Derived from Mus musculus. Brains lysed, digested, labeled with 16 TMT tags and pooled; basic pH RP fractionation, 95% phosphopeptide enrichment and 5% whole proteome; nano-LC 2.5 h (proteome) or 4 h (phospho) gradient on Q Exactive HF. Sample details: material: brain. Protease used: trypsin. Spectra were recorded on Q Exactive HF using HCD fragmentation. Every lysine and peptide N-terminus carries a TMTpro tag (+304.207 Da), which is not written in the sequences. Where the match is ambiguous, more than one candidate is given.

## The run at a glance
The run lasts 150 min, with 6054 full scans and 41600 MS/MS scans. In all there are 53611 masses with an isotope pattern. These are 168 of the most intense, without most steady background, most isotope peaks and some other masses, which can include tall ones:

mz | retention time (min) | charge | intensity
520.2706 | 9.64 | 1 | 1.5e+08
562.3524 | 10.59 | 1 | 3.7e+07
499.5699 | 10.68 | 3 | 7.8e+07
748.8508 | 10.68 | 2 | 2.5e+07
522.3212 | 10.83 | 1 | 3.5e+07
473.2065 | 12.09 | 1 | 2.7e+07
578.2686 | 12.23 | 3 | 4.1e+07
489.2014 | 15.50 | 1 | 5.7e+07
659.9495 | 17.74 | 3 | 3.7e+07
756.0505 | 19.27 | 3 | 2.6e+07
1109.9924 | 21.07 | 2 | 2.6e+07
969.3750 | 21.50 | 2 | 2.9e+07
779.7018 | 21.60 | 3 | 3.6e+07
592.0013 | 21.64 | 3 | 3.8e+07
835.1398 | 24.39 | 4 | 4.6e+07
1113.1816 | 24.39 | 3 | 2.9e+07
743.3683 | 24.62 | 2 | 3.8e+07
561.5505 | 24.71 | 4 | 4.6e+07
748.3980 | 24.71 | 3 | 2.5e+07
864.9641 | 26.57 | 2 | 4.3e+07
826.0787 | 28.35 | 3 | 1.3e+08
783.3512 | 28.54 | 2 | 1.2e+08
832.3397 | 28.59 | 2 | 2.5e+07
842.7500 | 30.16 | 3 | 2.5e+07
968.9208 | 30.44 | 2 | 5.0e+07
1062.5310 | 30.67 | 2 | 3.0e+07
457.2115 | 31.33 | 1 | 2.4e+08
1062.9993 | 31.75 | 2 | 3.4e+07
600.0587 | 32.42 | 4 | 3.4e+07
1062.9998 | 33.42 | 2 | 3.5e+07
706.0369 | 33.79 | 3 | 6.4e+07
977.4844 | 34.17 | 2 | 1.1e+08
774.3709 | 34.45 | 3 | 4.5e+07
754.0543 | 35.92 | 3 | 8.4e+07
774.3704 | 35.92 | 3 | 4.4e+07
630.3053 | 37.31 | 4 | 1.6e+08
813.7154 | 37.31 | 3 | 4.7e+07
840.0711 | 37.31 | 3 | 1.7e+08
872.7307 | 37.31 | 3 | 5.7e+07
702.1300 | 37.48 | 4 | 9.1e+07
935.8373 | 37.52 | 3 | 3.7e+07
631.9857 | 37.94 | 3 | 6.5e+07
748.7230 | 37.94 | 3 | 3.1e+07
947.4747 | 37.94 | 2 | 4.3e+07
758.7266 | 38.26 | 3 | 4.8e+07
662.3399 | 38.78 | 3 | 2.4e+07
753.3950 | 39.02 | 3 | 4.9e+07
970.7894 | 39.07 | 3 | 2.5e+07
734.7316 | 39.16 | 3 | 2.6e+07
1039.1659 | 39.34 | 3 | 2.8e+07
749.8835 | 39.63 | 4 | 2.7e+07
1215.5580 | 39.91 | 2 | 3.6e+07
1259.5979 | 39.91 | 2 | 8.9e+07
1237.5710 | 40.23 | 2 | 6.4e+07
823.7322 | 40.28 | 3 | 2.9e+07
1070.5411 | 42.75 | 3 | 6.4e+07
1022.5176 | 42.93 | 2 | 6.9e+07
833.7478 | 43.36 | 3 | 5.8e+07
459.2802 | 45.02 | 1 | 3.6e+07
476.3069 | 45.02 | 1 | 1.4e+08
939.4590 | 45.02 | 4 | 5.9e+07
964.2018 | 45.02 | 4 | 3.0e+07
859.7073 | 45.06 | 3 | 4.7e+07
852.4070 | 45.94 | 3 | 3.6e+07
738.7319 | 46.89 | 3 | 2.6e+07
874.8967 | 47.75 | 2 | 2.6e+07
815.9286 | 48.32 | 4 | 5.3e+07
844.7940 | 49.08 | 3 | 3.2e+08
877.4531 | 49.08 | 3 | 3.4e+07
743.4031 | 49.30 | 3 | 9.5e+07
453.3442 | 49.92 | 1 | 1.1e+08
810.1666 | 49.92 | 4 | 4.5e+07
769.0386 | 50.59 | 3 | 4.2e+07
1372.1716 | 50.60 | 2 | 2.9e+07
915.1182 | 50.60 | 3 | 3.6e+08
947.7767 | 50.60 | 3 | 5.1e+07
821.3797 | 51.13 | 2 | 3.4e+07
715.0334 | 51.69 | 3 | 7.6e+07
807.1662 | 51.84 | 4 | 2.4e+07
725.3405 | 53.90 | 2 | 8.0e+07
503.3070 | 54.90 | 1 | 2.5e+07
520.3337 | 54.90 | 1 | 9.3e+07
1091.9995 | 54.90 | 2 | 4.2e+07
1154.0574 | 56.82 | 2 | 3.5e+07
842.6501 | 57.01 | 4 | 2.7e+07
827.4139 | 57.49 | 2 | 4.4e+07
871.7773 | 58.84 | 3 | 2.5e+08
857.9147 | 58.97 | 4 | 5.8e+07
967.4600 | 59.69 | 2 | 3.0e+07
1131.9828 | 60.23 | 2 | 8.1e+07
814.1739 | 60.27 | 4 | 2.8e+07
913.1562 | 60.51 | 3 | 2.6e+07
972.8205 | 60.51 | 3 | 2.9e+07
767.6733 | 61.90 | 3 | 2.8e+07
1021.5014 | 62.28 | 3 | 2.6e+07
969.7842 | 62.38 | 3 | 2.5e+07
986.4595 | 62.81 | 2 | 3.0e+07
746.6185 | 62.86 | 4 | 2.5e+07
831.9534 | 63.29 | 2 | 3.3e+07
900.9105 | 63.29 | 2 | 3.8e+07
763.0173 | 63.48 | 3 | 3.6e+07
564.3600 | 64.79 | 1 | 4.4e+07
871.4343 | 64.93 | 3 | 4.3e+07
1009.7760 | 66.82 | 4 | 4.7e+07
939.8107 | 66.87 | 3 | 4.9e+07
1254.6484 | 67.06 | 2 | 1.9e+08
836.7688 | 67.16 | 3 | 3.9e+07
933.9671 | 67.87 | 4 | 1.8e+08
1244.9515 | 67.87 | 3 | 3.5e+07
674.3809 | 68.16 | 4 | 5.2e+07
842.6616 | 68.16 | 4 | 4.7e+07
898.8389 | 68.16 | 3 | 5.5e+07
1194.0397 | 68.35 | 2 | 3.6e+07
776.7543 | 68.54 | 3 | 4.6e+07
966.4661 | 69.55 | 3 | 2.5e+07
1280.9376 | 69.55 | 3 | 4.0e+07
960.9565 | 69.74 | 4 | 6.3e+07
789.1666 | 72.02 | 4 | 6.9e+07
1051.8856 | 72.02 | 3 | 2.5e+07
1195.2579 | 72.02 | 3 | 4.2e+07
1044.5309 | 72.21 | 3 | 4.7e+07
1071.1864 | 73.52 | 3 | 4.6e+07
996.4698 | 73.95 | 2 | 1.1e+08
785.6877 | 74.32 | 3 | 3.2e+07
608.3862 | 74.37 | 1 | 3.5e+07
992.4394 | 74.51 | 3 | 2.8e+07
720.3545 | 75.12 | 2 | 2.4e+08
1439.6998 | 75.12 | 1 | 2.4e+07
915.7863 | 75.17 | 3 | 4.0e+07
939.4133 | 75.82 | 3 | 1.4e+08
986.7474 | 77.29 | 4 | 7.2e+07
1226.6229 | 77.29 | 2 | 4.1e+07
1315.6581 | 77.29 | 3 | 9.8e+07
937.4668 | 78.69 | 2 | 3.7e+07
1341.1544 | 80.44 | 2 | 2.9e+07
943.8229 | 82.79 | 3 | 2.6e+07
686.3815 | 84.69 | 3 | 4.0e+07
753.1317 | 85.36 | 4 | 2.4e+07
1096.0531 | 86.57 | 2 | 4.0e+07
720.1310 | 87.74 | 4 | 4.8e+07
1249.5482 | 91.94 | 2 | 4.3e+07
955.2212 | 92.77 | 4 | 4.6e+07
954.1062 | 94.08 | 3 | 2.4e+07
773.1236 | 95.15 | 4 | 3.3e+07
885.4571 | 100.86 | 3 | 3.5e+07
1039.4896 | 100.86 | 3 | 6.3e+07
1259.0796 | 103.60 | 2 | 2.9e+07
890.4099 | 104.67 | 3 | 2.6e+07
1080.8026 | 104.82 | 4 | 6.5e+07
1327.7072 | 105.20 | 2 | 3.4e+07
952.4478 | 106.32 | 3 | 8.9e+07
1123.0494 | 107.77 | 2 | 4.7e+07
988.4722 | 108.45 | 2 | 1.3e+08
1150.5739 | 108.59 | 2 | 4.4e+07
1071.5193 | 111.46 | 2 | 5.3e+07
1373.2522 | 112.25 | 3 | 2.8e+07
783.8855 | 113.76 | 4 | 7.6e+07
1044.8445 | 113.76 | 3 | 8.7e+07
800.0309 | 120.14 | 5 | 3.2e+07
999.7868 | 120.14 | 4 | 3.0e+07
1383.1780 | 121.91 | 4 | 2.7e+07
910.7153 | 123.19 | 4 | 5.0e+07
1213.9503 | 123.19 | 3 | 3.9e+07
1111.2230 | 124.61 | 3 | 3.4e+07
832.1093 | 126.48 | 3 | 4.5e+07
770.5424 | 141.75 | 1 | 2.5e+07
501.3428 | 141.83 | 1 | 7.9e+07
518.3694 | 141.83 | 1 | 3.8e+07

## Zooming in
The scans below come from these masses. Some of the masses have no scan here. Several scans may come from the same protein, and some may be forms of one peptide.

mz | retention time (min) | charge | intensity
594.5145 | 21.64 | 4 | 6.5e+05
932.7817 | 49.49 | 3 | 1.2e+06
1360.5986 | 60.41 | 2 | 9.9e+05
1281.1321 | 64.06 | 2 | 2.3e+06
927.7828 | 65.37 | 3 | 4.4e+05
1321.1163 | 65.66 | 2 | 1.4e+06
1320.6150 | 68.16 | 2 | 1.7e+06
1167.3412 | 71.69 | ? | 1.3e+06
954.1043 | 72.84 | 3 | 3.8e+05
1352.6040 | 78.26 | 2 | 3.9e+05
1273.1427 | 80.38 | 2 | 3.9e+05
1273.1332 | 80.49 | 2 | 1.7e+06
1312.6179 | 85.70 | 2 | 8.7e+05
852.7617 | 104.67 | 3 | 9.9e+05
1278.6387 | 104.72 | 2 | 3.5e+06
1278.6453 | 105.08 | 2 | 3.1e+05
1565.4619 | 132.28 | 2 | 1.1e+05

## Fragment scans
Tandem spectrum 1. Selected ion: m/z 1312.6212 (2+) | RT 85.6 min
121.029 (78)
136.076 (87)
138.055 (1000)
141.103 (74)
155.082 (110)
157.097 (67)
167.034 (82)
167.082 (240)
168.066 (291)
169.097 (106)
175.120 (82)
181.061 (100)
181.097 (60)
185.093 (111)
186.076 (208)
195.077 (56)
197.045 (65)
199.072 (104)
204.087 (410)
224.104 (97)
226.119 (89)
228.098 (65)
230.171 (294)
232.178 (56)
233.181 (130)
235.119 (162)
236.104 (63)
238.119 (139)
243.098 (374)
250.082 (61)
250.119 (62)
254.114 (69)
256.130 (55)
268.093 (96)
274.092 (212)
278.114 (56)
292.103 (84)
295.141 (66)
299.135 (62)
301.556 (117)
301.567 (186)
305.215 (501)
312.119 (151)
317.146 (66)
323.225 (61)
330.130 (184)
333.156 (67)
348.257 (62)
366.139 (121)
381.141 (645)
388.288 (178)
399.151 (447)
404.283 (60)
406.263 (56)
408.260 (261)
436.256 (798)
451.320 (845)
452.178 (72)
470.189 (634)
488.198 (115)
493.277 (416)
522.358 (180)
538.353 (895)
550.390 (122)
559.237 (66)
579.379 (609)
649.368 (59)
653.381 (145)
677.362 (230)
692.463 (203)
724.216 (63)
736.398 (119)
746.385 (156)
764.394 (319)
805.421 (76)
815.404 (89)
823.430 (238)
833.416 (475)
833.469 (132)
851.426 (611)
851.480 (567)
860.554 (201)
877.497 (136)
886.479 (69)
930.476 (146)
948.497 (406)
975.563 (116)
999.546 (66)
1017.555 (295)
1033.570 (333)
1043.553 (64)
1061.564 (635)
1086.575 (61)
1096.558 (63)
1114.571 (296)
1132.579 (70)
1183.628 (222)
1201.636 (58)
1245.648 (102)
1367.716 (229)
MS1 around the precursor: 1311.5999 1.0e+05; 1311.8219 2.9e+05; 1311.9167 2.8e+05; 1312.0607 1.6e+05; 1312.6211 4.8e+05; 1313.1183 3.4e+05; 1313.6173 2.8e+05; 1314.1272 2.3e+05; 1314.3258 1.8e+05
Best candidate: MGPSSSPIPS[Phospho]PSPS[Phospho]PTDSK
Certainty: 50%
Competing matches: MGPSSSPIPSPS[Phospho]PS[Phospho]PTDSK (45%)
Source protein: Protein kinase C gamma type (Prkcg, P63318)
Annotation for the first candidate: 538.353 (y2), 451.320 (y1), 436.256 (b1), 1061.564 (b8), 851.426 (b6), 851.480 (y5), 305.215 (whole tag), 833.416 (b6-H2O), 493.277 (b2), 1033.570 (a8), 764.394 (b5), 1017.555 (y7-H3PO4), 408.260 (a1), 823.430 (a6), 677.362 (b4), 746.385 (b5-H2O), 930.476 (b7-H2O), 653.381 (y3), 833.469 (y5-H2O), 736.398 (a5), 1043.553 (b8-H2O), 649.368 (a4), 1201.636 (y9-H3PO4)

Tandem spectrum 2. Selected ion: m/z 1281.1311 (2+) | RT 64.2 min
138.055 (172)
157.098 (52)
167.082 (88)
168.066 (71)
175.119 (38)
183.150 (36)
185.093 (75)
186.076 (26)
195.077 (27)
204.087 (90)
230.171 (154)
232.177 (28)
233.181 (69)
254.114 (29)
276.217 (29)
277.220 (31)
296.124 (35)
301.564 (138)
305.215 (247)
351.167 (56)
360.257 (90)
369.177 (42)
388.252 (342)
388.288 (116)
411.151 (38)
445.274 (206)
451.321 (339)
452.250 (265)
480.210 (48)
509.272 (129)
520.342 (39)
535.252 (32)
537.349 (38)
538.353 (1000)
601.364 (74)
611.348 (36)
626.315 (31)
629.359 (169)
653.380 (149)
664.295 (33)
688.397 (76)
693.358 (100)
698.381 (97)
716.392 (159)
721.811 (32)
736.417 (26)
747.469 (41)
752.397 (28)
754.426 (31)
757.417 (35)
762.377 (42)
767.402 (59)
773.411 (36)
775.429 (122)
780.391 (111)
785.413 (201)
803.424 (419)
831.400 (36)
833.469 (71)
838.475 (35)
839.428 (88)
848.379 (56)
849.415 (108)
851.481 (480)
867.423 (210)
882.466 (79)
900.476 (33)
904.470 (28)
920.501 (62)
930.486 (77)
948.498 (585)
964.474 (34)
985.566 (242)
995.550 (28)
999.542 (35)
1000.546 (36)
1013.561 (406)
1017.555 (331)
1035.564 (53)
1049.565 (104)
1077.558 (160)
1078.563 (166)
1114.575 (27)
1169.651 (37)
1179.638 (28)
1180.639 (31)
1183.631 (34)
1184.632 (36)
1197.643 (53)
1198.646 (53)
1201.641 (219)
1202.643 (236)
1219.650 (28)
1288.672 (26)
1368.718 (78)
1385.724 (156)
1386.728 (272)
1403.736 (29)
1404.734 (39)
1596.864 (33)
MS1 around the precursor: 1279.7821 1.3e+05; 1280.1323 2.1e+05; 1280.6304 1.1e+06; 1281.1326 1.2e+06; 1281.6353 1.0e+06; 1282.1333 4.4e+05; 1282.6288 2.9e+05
Best candidate: M[Oxidation]GPSSSPIPSPSPS[Phospho]PTDSK as its M+1 isotope
Certainty: 40%
Competing matches: M[Oxidation]GPSSSPIPS[Phospho]PSPSPTDSK as its M+1 isotope (40%); M[Oxidation]GPSSSPIPSPS[Phospho]PSPTDSK as its M+1 isotope (15%)
Source protein: Protein kinase C gamma type (Prkcg, P63318)
Annotation for the first candidate: 538.353 (y2), 851.481 (y5), 803.424 (b6-CH4SO), 1013.561 (b8-CH4SO), 451.321 (y1), 1017.555 (y7-H3PO4), 1386.728 (y11-H3PO4 13C), 452.250 (b1), 305.215 (whole tag), 1202.643 (y9-H3PO4 13C), 1201.641 (y9-H3PO4), 867.423 (b6), 445.274 (b2-CH4SO), 629.359 (b4-CH4SO), 1078.563 (b8 13C), 1077.558 (b8), 716.392 (b5-CH4SO), 1385.724 (y11-H3PO4), 653.380 (y3), 509.272 (b2), 780.391 (b5), 849.415 (b6-H2O), 1049.565 (a8), 693.358 (b4), 839.428 (a6), 833.469 (y5-H2O), 920.501 (y6-H3PO4), 1198.646 (b10-CH4SO 13C), 1197.643 (b10-CH4SO), 369.177 (internal PSPS), 762.377 (b5-H2O), 520.342 (y2-H2O), 964.474 (b7), 900.476 (b7-CH4SO), 754.426 (y4), 752.397 (a5), 736.417 (y4-H2O), 1288.672 (y10-H3PO4)

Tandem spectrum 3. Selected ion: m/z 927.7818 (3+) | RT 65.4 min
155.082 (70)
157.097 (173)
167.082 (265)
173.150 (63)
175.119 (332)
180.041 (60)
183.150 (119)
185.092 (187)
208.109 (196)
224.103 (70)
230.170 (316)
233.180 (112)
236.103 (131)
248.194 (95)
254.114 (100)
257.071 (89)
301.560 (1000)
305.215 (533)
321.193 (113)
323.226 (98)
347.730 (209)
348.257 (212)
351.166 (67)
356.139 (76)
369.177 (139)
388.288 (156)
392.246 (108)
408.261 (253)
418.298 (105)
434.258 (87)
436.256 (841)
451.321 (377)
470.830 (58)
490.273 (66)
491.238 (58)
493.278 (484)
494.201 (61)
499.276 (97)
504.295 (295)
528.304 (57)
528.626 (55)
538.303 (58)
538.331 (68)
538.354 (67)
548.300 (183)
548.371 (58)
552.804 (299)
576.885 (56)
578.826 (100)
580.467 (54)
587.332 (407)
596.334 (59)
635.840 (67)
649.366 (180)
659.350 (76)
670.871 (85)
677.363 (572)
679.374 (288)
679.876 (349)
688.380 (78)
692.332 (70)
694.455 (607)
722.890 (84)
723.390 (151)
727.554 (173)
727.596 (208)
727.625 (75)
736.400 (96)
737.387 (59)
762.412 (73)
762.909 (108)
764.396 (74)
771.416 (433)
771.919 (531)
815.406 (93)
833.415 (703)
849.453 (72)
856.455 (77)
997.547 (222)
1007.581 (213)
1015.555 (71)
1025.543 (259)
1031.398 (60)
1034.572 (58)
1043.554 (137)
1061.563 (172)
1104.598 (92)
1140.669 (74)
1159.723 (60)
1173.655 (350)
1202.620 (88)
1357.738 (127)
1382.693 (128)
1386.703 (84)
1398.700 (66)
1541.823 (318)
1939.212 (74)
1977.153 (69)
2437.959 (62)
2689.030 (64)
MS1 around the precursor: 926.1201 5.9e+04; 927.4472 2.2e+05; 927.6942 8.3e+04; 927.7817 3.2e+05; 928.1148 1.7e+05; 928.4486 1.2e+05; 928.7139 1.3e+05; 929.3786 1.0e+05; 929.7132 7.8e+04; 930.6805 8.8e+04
Best candidate: MGPSSS[Phospho]PIPSPSPS[Phospho]PTDSKR as its M+1 isotope
Certainty: 95%
Competing matches: none
Source protein: Protein kinase C gamma type (Prkcg, P63318)
Annotation: 436.256 (b1), 833.415 (b6-H3PO4), 694.455 (y3), 677.363 (b4), 305.215 (whole tag), 771.919 (y12-H3PO4 2+ 13C), 493.278 (b2), 771.416 (y12-H3PO4 2+), 587.332 (y8-H3PO4 2+), 1173.655 (y8-H3PO4), 679.876 (y10-H3PO4 2+ 13C), 175.119 (y1), 1541.823 (y12-H3PO4), 504.295 (y6 2+), 679.374 (y10-H3PO4 2+), 408.261 (a1), 1007.581 (y6), 347.730 (y3 2+), 649.366 (a4), 723.390 (y11-H3PO4 2+ 13C), 369.177 (internal PSPS), 1043.554 (b8-H3PO4), 1357.738 (y10-H3PO4), 736.400 (a5), 722.890 (y11-H3PO4 2+), 659.350 (b4-H2O), 764.396 (b5)

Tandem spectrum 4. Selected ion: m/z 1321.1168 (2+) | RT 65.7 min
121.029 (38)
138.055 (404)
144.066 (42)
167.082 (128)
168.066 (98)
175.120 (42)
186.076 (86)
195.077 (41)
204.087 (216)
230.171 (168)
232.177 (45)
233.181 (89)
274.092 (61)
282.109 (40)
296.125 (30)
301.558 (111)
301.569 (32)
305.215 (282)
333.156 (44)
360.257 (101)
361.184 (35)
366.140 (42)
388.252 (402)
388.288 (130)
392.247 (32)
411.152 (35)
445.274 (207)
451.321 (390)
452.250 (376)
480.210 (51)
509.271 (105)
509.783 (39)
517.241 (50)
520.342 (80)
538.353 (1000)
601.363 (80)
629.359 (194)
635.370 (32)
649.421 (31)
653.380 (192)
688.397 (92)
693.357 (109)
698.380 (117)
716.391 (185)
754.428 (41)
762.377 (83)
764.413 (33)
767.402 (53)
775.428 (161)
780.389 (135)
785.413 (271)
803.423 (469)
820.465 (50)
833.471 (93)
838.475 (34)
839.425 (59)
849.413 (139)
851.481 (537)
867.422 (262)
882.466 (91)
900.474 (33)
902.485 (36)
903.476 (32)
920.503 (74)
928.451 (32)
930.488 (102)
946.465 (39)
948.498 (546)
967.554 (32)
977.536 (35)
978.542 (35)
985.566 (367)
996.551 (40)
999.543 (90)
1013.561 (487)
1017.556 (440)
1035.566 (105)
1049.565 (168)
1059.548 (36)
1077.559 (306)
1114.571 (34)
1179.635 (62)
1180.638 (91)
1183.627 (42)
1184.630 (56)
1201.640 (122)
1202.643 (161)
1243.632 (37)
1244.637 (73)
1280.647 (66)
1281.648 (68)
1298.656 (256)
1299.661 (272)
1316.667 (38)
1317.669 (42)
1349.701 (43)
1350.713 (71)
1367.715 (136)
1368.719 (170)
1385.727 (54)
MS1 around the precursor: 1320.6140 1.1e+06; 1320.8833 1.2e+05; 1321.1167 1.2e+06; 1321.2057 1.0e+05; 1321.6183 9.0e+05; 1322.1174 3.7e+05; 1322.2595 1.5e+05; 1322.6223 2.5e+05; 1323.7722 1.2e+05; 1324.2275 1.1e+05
Best candidate: M[Oxidation]GPSSSPIPS[Phospho]PSPS[Phospho]PTDSK as its M+1 isotope
Certainty: 85%
Competing matches: M[Oxidation]GPSSSPIPS[Phospho]PS[Phospho]PSPTDSK as its M+1 isotope (10%)
Source protein: Protein kinase C gamma type (Prkcg, P63318)
Annotation for the first candidate: 538.353 (y2), 851.481 (y5), 1013.561 (b8-CH4SO), 803.423 (b6-CH4SO), 1017.556 (y7-H3PO4), 451.321 (y1), 452.250 (b1), 1077.559 (b8), 305.215 (whole tag), 867.422 (b6), 445.274 (b2-CH4SO), 629.359 (b4-CH4SO), 653.380 (y3), 716.391 (b5-CH4SO), 1049.565 (a8), 1202.643 (y9-H3PO4 13C), 849.413 (b6-H2O), 780.389 (b5), 1201.640 (y9-H3PO4), 693.357 (b4), 509.271 (b2), 833.471 (y5-H2O), 762.377 (b5-H2O), 520.342 (y2-H2O), 920.503 (y6-H3PO4), 1244.637 (b10-H3PO4 13C), 839.425 (a6), 754.428 (y4), 946.465 (b7-H2O), 1243.632 (b10-H3PO4), 1059.548 (b8-H2O), 900.474 (b7-CH4SO), 635.370 (y3-H2O)

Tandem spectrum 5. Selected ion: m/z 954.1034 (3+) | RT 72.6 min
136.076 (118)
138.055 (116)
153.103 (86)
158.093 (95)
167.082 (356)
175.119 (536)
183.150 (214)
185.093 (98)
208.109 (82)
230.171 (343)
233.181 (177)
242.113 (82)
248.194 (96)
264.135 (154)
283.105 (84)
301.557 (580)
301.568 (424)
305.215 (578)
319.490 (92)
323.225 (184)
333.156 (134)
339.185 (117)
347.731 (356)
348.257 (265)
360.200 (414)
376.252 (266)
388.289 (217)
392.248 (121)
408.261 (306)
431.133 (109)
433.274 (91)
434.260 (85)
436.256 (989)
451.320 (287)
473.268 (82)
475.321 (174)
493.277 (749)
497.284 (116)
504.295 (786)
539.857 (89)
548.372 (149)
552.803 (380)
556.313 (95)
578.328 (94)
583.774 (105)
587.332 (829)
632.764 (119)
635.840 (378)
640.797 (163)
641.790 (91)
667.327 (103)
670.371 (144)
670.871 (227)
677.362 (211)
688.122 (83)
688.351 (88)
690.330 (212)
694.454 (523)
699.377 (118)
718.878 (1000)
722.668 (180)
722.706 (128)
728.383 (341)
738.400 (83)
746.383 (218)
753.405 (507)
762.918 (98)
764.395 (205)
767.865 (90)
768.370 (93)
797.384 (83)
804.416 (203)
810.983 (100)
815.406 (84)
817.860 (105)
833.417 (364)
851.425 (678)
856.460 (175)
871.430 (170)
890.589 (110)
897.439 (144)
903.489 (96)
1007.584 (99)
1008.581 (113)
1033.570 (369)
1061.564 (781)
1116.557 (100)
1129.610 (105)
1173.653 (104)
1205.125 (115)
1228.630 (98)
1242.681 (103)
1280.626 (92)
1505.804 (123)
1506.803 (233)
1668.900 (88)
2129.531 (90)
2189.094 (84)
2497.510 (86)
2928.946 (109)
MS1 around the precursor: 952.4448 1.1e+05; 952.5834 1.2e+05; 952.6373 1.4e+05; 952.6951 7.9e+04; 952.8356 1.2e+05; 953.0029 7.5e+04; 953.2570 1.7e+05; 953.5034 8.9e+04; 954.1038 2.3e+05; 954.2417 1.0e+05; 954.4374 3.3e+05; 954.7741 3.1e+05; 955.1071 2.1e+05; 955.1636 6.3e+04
Best candidate: MGPSSSPIPS[Phospho]PS[Phospho]PS[Phospho]PTDSKR
Certainty: 95%
Competing matches: none
Source protein: Protein kinase C gamma type (Prkcg, P63318)
Annotation: 436.256 (b1), 587.332 (y8-H3PO4 2+), 504.295 (y6 2+), 1061.564 (b8), 493.277 (b2), 851.425 (b6), 305.215 (whole tag), 175.119 (y1), 694.454 (y3), 1033.570 (a8), 833.417 (b6-H2O), 347.731 (y3 2+), 408.261 (a1), 746.383 (b5-H2O), 677.362 (b4), 764.395 (b5), 1008.581 (y6 13C), 1173.653 (y8-H3PO4), 1007.584 (y6), 158.093 (y1-NH3), 242.113 (internal GPS)

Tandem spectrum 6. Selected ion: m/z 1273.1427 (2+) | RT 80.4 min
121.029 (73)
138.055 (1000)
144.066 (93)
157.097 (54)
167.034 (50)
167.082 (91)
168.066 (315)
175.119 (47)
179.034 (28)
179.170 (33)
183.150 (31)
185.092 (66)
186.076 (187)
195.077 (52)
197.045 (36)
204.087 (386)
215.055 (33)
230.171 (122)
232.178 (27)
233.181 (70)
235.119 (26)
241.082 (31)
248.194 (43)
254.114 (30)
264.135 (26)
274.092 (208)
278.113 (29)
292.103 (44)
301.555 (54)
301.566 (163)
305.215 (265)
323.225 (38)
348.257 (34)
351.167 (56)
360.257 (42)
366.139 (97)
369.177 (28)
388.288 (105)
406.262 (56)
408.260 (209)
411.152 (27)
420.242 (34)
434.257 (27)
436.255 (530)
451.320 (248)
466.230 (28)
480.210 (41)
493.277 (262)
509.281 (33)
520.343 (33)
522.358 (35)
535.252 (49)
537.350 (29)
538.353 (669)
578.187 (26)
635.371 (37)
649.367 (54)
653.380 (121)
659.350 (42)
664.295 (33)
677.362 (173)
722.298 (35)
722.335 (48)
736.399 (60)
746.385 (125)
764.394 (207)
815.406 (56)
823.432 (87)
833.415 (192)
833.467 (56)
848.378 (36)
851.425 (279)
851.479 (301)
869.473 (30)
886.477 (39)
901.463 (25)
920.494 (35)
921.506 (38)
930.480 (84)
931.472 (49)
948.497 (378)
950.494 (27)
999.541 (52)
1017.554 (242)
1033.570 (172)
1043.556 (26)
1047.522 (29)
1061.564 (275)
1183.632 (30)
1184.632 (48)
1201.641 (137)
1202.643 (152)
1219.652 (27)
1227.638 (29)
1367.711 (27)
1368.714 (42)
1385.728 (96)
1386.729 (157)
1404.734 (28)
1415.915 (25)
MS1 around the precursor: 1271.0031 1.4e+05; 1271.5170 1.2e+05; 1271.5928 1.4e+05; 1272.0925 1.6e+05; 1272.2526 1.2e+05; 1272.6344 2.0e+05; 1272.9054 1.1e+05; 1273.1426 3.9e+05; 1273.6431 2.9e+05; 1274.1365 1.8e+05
Best candidate: MGPSSSPIPSPSPS[Phospho]PTDSK as its M+1 isotope
Certainty: 85%
Competing matches: none
Source protein: Protein kinase C gamma type (Prkcg, P63318)
Annotation: 538.353 (y2), 436.255 (b1), 851.479 (y5), 851.425 (b6), 1061.564 (b8), 305.215 (whole tag), 493.277 (b2), 451.320 (y1), 1017.554 (y7-H3PO4), 408.260 (a1), 764.394 (b5), 833.415 (b6-H2O), 677.362 (b4), 1033.570 (a8), 1386.729 (y11-H3PO4 13C), 1202.643 (y9-H3PO4 13C), 1201.641 (y9-H3PO4), 746.385 (b5-H2O), 653.380 (y3), 1385.728 (y11-H3PO4), 167.082 (internal PS-H2O), 823.432 (a6), 185.092 (internal PS), 736.399 (a5), 833.467 (y5-H2O), 157.097 (internal PS-CO), 649.367 (a4), 659.350 (b4-H2O), 921.506 (y6-H3PO4 13C), 635.371 (y3-H2O), 920.494 (y6-H3PO4), 520.343 (y2-H2O), 1227.638 (b10-H2O), 466.230 (internal PSPSP), 369.177 (internal PSPS), 1043.556 (b8-H2O), 578.187 (internal PS[Phospho]PTD)

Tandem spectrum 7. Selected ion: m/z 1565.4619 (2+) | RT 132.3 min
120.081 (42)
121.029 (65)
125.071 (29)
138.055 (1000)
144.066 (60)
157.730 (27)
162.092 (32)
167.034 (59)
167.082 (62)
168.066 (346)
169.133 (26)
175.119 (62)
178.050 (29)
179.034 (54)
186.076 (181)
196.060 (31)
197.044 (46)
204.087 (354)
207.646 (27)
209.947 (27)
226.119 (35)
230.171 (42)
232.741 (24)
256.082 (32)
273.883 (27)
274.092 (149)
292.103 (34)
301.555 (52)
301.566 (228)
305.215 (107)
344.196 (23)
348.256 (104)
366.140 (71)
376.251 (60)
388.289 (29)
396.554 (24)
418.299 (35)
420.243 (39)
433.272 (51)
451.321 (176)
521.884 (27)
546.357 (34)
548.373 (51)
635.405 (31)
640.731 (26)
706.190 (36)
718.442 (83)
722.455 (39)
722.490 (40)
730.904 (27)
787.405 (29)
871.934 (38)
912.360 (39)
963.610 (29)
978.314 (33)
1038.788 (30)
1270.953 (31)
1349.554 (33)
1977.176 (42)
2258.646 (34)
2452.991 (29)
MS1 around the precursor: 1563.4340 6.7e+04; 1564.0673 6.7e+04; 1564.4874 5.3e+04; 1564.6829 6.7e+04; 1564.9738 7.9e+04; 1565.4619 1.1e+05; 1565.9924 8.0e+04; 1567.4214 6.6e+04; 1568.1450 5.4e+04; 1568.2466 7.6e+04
Best candidate: not identified

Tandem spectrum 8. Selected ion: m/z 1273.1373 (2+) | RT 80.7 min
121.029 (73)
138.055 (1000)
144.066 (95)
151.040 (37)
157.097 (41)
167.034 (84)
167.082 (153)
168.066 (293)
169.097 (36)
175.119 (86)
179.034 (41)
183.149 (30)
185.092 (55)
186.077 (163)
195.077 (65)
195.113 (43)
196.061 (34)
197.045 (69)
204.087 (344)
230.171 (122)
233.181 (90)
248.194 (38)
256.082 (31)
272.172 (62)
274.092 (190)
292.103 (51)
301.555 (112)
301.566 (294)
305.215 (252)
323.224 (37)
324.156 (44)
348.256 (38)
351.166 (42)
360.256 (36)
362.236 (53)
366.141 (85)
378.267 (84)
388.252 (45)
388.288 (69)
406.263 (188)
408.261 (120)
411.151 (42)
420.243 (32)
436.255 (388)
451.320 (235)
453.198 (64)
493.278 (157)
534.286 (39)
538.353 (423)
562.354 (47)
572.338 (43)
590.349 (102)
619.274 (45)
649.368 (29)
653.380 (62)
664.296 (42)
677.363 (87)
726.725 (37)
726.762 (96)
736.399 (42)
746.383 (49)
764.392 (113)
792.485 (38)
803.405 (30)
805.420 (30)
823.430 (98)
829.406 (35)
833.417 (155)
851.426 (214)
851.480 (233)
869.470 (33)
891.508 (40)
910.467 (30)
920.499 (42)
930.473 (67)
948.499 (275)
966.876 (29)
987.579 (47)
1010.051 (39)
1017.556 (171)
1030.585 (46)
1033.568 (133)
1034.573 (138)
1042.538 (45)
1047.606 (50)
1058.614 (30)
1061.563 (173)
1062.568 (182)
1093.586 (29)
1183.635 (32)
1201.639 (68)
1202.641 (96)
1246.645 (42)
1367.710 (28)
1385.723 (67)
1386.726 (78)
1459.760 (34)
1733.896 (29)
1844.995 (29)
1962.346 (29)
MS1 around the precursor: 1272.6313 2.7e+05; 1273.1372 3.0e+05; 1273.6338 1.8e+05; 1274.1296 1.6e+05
Best candidate: MGPSSSPIPSPSPS[Phospho]PTDSK as its M+1 isotope
Certainty: 95%
Competing matches: none
Source protein: Protein kinase C gamma type (Prkcg, P63318)
Annotation: 538.353 (y2), 436.255 (b1), 305.215 (whole tag), 451.320 (y1), 851.480 (y5), 851.426 (b6), 1062.568 (b8 13C), 1061.563 (b8), 1017.556 (y7-H3PO4), 493.278 (b2), 833.417 (b6-H2O), 1034.573 (a8 13C), 1033.568 (a8), 408.261 (a1), 764.392 (b5), 823.430 (a6), 1202.641 (y9-H3PO4 13C), 677.363 (b4), 1386.726 (y11-H3PO4 13C), 1201.639 (y9-H3PO4), 930.473 (b7-H2O), 1385.723 (y11-H3PO4), 653.380 (y3), 746.383 (b5-H2O), 736.399 (a5), 920.499 (y6-H3PO4), 649.368 (a4)

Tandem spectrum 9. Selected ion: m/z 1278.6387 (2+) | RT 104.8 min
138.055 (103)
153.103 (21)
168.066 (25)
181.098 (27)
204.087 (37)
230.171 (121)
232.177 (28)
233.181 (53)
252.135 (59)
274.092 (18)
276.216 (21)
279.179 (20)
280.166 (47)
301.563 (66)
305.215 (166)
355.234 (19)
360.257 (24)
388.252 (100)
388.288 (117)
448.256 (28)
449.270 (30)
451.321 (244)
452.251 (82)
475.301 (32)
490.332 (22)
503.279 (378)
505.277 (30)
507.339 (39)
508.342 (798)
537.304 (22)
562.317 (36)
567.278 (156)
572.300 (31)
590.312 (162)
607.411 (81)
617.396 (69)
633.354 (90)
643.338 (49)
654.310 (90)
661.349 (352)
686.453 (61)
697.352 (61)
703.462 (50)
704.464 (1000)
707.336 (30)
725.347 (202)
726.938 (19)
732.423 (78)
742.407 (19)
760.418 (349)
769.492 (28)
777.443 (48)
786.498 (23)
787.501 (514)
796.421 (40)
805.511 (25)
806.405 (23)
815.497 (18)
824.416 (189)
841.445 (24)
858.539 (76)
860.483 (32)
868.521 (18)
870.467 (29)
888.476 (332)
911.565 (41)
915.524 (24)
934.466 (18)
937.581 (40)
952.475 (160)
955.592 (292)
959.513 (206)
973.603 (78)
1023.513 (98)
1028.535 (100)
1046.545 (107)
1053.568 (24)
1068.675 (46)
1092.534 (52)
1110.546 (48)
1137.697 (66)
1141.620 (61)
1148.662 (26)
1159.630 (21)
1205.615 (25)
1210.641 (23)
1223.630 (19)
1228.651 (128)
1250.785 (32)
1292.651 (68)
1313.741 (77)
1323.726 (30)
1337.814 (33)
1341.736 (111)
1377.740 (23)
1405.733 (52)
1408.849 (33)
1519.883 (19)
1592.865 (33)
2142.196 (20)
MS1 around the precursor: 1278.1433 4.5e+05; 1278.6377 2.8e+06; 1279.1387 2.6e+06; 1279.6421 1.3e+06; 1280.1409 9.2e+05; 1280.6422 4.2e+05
Best candidate: M[Oxidation]DSAVQASLS[Phospho]LPAT[Phospho]PVGK
Certainty: 98%
Competing matches: none
Source protein: Nuclear distribution protein nudE-like 1 (Ndel1, Q9ERR1)
Annotation: 704.464 (y4), 508.342 (y2), 787.501 (y5-H3PO4), 503.279 (b2-CH4SO), 661.349 (b4-CH4SO), 760.418 (b5-CH4SO), 888.476 (b6-CH4SO), 955.592 (y7-H3PO4), 451.321 (y1), 959.513 (b7-CH4SO), 725.347 (b4), 824.416 (b5), 305.215 (whole tag), 590.312 (b3-CH4SO), 952.475 (b6), 567.278 (b2), 1046.545 (b8-CH4SO), 1023.513 (b7), 654.310 (b3), 452.251 (b1), 607.411 (y3), 858.539 (y6-H3PO4), 1292.651 (b10-H3PO4), 697.352 (a4), 686.453 (y4-H2O), 1405.733 (b11-H3PO4), 1092.534 (b8-H2O), 1110.546 (b8), 1068.675 (y8-H3PO4), 796.421 (a5), 707.336 (b4-H2O), 1205.615 (b9-H2O), 1053.568 (y7), 806.405 (b5-H2O), 490.332 (y2-H2O), 1159.630 (b9-CH4SO), 1223.630 (b9), 934.466 (b6-H2O)

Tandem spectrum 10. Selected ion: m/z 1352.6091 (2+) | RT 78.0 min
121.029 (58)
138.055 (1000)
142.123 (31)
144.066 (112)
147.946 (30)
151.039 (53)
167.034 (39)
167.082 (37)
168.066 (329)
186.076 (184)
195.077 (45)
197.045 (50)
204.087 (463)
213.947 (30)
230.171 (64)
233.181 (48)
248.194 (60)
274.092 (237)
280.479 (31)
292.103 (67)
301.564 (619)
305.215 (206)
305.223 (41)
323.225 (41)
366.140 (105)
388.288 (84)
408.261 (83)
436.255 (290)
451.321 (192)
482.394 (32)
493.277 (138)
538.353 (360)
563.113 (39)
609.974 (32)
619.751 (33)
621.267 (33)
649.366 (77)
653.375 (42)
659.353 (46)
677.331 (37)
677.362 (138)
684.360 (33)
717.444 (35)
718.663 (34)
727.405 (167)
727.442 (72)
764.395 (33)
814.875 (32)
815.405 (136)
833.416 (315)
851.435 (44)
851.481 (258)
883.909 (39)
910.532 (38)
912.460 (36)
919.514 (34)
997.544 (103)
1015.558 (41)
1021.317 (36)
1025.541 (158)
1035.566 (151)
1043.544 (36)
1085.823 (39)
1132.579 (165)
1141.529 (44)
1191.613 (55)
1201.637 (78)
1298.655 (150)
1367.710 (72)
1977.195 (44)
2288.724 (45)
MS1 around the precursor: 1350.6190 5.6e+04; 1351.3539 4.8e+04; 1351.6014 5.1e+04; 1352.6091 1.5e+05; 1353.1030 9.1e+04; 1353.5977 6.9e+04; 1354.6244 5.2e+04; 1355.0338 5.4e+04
Compared with scan 5, the neutral mass is about 156.08 Da lighter. Shared peaks include scan 5's b1, b2, b4 and b5. Shifted by that mass: scan 5's y6 to 851.481 (y5 here).
Best candidate: MGPSSS[Phospho]PIPS[Phospho]PS[Phospho]PSPTDSK
Certainty: 80%
Competing matches: none
Source protein: Protein kinase C gamma type (Prkcg, P63318), if the peptide is right
Annotation: 538.353 (y2), 833.416 (b6-H3PO4), 436.255 (b1), 851.481 (y5), 305.215 (whole tag), 451.321 (y1), 1035.566 (y7), 677.362 (b4), 493.277 (b2), 408.261 (a1), 1201.637 (y9-H3PO4), 649.366 (a4), 659.353 (b4-H2O), 1141.529 (b8), 653.375 (y3), 1043.544 (b8-H3PO4), 764.395 (b5)

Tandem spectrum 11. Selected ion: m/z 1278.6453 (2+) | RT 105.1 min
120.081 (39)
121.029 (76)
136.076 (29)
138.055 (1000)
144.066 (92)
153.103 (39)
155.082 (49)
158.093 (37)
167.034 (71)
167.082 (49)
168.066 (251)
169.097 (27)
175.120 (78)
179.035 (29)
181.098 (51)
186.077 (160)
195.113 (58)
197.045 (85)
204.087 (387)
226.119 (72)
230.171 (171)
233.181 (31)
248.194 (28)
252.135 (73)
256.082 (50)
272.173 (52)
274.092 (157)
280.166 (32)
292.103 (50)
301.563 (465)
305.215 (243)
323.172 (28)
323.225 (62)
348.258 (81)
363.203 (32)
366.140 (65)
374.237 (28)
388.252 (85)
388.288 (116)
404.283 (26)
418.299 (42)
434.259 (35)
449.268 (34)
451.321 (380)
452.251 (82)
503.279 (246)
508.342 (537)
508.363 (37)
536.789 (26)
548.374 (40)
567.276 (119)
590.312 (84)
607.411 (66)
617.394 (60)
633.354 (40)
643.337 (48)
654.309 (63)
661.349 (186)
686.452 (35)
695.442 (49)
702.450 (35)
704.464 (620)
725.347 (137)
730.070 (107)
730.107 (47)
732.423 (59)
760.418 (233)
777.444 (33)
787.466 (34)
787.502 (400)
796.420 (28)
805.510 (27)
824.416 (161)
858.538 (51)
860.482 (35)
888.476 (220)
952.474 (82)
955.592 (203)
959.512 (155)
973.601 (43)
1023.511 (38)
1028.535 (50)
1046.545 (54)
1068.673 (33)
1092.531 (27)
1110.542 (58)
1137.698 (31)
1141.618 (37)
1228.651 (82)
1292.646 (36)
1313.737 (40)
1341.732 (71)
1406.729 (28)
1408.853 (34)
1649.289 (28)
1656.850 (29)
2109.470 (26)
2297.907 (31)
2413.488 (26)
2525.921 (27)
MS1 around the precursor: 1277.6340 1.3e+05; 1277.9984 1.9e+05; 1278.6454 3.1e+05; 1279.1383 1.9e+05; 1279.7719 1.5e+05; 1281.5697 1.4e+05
Same precursor as scan 9 and at about the same time. Shared peaks include that scan's b5, b6, b7, b8, y1, y2, y3 and y4.
Best candidate: M[Oxidation]DSAVQASLS[Phospho]LPAT[Phospho]PVGK
Certainty: 90%
Competing matches: M[Oxidation]DSAVQAS[Phospho]LSLPAT[Phospho]PVGK (5%)
Source protein: Nuclear distribution protein nudE-like 1 (Ndel1, Q9ERR1)
Annotation for the first candidate: 704.464 (y4), 508.342 (y2), 787.502 (y5-H3PO4), 451.321 (y1), 503.279 (b2-CH4SO), 305.215 (whole tag), 760.418 (b5-CH4SO), 888.476 (b6-CH4SO), 955.592 (y7-H3PO4), 661.349 (b4-CH4SO), 824.416 (b5), 959.512 (b7-CH4SO), 725.347 (b4), 567.276 (b2), 590.312 (b3-CH4SO), 952.474 (b6), 452.251 (b1), 607.411 (y3), 654.309 (b3), 1110.542 (b8), 1046.545 (b8-CH4SO), 858.538 (y6-H3PO4), 1023.511 (b7), 1292.646 (b10-H3PO4), 686.452 (y4-H2O), 1068.673 (y8-H3PO4), 796.420 (a5), 1092.531 (b8-H2O)

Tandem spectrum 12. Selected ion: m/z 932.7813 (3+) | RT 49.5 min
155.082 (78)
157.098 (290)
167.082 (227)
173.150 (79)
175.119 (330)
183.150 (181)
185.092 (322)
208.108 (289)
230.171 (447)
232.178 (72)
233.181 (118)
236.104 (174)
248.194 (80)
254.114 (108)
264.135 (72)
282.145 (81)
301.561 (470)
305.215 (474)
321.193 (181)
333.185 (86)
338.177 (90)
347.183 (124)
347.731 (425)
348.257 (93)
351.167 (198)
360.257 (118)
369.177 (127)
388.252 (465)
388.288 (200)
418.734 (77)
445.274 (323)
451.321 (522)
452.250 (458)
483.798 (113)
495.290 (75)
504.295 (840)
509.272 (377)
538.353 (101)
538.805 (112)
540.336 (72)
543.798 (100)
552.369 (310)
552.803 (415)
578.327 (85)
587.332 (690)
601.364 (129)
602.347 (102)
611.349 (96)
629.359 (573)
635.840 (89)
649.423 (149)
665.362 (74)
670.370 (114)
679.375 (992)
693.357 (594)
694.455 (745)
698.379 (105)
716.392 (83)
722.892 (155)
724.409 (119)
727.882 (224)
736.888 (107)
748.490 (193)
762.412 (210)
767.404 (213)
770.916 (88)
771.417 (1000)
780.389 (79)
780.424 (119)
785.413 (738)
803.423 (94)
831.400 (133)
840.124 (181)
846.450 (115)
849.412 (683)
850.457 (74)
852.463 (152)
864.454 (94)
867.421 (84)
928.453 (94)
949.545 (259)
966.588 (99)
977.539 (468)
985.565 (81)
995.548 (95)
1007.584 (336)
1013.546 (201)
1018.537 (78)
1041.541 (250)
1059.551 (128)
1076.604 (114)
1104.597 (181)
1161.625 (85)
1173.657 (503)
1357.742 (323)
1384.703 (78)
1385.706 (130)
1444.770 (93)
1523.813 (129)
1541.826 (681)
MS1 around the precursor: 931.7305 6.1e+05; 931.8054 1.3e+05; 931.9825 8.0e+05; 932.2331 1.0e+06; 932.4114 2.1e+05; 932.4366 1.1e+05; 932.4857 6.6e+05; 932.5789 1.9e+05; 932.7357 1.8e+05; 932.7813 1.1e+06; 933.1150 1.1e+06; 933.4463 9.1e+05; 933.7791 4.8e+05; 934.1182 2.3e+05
Compared with scan 5, the neutral mass is about 63.97 Da lighter. Recurring here: that scan's y1, y3, y3 2+, y6 and y6 2+.
Best candidate: M[Oxidation]GPSSS[Phospho]PIPSPSPS[Phospho]PTDSKR
Certainty: 95%
Competing matches: none
Source protein: Protein kinase C gamma type (Prkcg, P63318)
Annotation: 771.417 (y12-H3PO4 2+), 679.375 (y10-H3PO4 2+), 504.295 (y6 2+), 694.455 (y3), 587.332 (y8-H3PO4 2+), 849.412 (b6-H3PO4), 1541.826 (y12-H3PO4), 693.357 (b4), 629.359 (b4-CH4SO), 1173.657 (y8-H3PO4), 305.215 (whole tag), 452.250 (b1), 347.731 (y3 2+), 509.272 (b2), 1007.584 (y6), 175.119 (y1), 1357.742 (y10-H3PO4), 445.274 (b2-CH4SO), 185.092 (internal PS), 157.098 (internal PS-CO), 167.082 (internal PS-H2O), 722.892 (y11-H3PO4 2+), 1059.551 (b8-H3PO4), 369.177 (internal PSPS), 1076.604 (y7-H3PO4), 538.805 (y7-H3PO4 2+), 1444.770 (y11-H3PO4), 578.327 (a3), 716.392 (b5-CH4SO), 282.145 (internal PSP), 780.389 (b5), 155.082 (internal GP), 495.290 (y6-H2O 2+), 665.362 (a4), 264.135 (internal PSP-H2O)

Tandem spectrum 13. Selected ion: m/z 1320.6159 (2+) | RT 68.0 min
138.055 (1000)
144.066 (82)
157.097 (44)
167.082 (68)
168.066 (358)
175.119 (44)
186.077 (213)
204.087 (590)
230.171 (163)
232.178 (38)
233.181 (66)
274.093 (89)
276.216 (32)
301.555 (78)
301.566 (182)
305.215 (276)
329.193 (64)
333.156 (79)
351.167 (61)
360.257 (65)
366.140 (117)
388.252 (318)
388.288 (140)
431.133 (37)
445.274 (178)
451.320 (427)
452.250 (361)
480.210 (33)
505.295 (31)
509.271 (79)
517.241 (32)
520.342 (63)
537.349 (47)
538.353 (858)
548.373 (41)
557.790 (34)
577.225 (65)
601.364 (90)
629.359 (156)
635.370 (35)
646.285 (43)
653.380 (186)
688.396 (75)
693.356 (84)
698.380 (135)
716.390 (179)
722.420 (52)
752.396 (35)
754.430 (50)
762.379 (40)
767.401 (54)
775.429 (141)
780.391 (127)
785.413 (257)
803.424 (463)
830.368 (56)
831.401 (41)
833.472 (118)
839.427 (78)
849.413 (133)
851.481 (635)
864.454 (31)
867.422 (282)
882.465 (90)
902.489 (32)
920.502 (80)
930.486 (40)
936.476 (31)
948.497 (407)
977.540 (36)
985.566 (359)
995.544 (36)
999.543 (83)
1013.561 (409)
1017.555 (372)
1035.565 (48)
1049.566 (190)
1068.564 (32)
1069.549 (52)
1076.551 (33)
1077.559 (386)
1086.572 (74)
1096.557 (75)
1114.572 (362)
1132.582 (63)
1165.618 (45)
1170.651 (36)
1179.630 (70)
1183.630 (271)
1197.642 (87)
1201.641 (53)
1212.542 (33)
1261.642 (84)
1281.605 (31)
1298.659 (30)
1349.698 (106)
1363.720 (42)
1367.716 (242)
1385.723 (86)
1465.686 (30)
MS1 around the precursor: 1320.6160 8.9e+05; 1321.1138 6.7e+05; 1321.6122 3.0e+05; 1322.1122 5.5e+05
Relative to scan 12, this peptide measures about 156.10 Da lighter. The peaks in common include that scan's b1, b2, b4 and b5. Shifted by that mass: scan 12's y3 to 538.353 (y2 here), y6 to 851.481 (y5 here).
Best candidate: M[Oxidation]GPSSSPIPS[Phospho]PSPS[Phospho]PTDSK
Certainty: 55%
Competing matches: M[Oxidation]GPSSSPIPSPS[Phospho]PS[Phospho]PTDSK (40%)
Source protein: Protein kinase C gamma type (Prkcg, P63318)
Annotation for the first candidate: 538.353 (y2), 851.481 (y5), 803.424 (b6-CH4SO), 451.320 (y1), 1013.561 (b8-CH4SO), 1077.559 (b8), 1017.555 (y7-H3PO4), 452.250 (b1), 867.422 (b6), 305.215 (whole tag), 1049.566 (a8), 653.380 (y3), 716.390 (b5-CH4SO), 445.274 (b2-CH4SO), 629.359 (b4-CH4SO), 849.413 (b6-H2O), 780.391 (b5), 833.472 (y5-H2O), 693.356 (b4), 920.502 (y6-H3PO4), 509.271 (b2), 839.427 (a6), 520.342 (y2-H2O), 830.368 (y12-NH3 2+), 1201.641 (y9-H3PO4), 754.430 (y4), 762.379 (b5-H2O), 752.396 (a5), 635.370 (y3-H2O), 1281.605 (y9-H2O), 1465.686 (y11-H3PO4)

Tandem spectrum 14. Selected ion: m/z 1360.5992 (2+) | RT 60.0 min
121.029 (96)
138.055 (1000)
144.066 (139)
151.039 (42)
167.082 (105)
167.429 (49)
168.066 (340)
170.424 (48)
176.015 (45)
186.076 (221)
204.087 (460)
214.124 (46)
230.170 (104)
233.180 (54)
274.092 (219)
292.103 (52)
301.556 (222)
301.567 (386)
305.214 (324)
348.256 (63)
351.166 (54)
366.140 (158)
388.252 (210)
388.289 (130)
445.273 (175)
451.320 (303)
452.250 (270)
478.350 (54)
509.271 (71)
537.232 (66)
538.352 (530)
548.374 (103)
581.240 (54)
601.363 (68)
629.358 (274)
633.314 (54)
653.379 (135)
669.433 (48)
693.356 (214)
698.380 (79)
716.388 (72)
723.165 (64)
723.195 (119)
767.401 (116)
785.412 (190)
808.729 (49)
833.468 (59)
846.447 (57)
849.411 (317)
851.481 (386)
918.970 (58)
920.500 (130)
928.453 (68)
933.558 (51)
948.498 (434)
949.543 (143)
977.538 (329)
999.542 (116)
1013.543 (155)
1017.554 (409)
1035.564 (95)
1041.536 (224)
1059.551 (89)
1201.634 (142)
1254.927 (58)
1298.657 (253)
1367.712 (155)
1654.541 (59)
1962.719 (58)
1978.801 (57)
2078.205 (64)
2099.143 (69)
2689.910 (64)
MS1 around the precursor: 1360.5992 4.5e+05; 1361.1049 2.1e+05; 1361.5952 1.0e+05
Relative to scan 12, this peptide measures about 76.14 Da lighter. Recurring here: that scan's b1, b2 and b4.
Best candidate: M[Oxidation]GPSSS[Phospho]PIPS[Phospho]PSPS[Phospho]PTDSK
Certainty: 60%
Competing matches: M[Oxidation]GPSS[Phospho]SPIPS[Phospho]PSPS[Phospho]PTDSK (15%); M[Oxidation]GPSSS[Phospho]PIPS[Phospho]PS[Phospho]PSPTDSK (10%)
Source protein: Protein kinase C gamma type (Prkcg, P63318)
Annotation for the first candidate: 538.352 (y2), 1017.554 (y7-H3PO4), 851.481 (y5), 305.214 (whole tag), 849.411 (b6-H3PO4), 451.320 (y1), 629.358 (b4-CH4SO), 452.250 (b1), 693.356 (b4), 445.273 (b2-CH4SO), 1201.634 (y9-H3PO4), 653.379 (y3), 920.500 (y6-H3PO4), 1059.551 (b8-H3PO4), 716.388 (b5-CH4SO), 509.271 (b2), 833.468 (y5-H2O)

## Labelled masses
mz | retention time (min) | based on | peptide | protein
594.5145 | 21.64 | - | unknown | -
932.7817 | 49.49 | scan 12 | M[Oxidation]GPSSS[Phospho]PIPSPSPS[Phospho]PTDSKR | Prkcg
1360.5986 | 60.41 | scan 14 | M[Oxidation]GPSSS[Phospho]PIPS[Phospho]PSPS[Phospho]PTDSK (site uncertain) | Prkcg
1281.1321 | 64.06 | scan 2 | M[Oxidation]GPSSSPIPSPSPS[Phospho]PTDSK as its M+1 isotope (site uncertain) | Prkcg
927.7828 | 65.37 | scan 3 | MGPSSS[Phospho]PIPSPSPS[Phospho]PTDSKR as its M+1 isotope | Prkcg
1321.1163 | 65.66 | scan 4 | M[Oxidation]GPSSSPIPS[Phospho]PSPS[Phospho]PTDSK as its M+1 isotope (site uncertain) | Prkcg
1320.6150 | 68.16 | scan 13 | M[Oxidation]GPSSSPIPS[Phospho]PSPS[Phospho]PTDSK (site uncertain) | Prkcg
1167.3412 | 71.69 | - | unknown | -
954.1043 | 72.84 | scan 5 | MGPSSSPIPS[Phospho]PS[Phospho]PS[Phospho]PTDSKR | Prkcg
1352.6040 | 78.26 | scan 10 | MGPSSS[Phospho]PIPS[Phospho]PS[Phospho]PSPTDSK (uncertain) | Prkcg, if the peptide is right
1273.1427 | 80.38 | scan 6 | MGPSSSPIPSPSPS[Phospho]PTDSK as its M+1 isotope | Prkcg
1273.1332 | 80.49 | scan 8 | MGPSSSPIPSPSPS[Phospho]PTDSK as its M+1 isotope | Prkcg
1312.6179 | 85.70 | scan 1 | MGPSSSPIPS[Phospho]PSPS[Phospho]PTDSK (site uncertain) | Prkcg
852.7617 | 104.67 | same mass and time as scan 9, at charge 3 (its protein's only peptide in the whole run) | M[Oxidation]DSAVQASLS[Phospho]LPAT[Phospho]PVGK | Ndel1 (rests on one peptide)
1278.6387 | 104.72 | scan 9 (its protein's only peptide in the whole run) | M[Oxidation]DSAVQASLS[Phospho]LPAT[Phospho]PVGK | Ndel1 (rests on one peptide)
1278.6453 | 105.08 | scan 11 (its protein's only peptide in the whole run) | M[Oxidation]DSAVQASLS[Phospho]LPAT[Phospho]PVGK (site uncertain) | Ndel1 (rests on one peptide)
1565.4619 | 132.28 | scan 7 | unknown | -

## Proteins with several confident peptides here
- Scans 1, 2, 3, 4, 5, 6, 8, 12, 13 and 14: 2 peptides of Protein kinase C gamma type (Prkcg, P63318). These scans cover residues 317-336 of its 697 residues. Scan 10 may belong here too.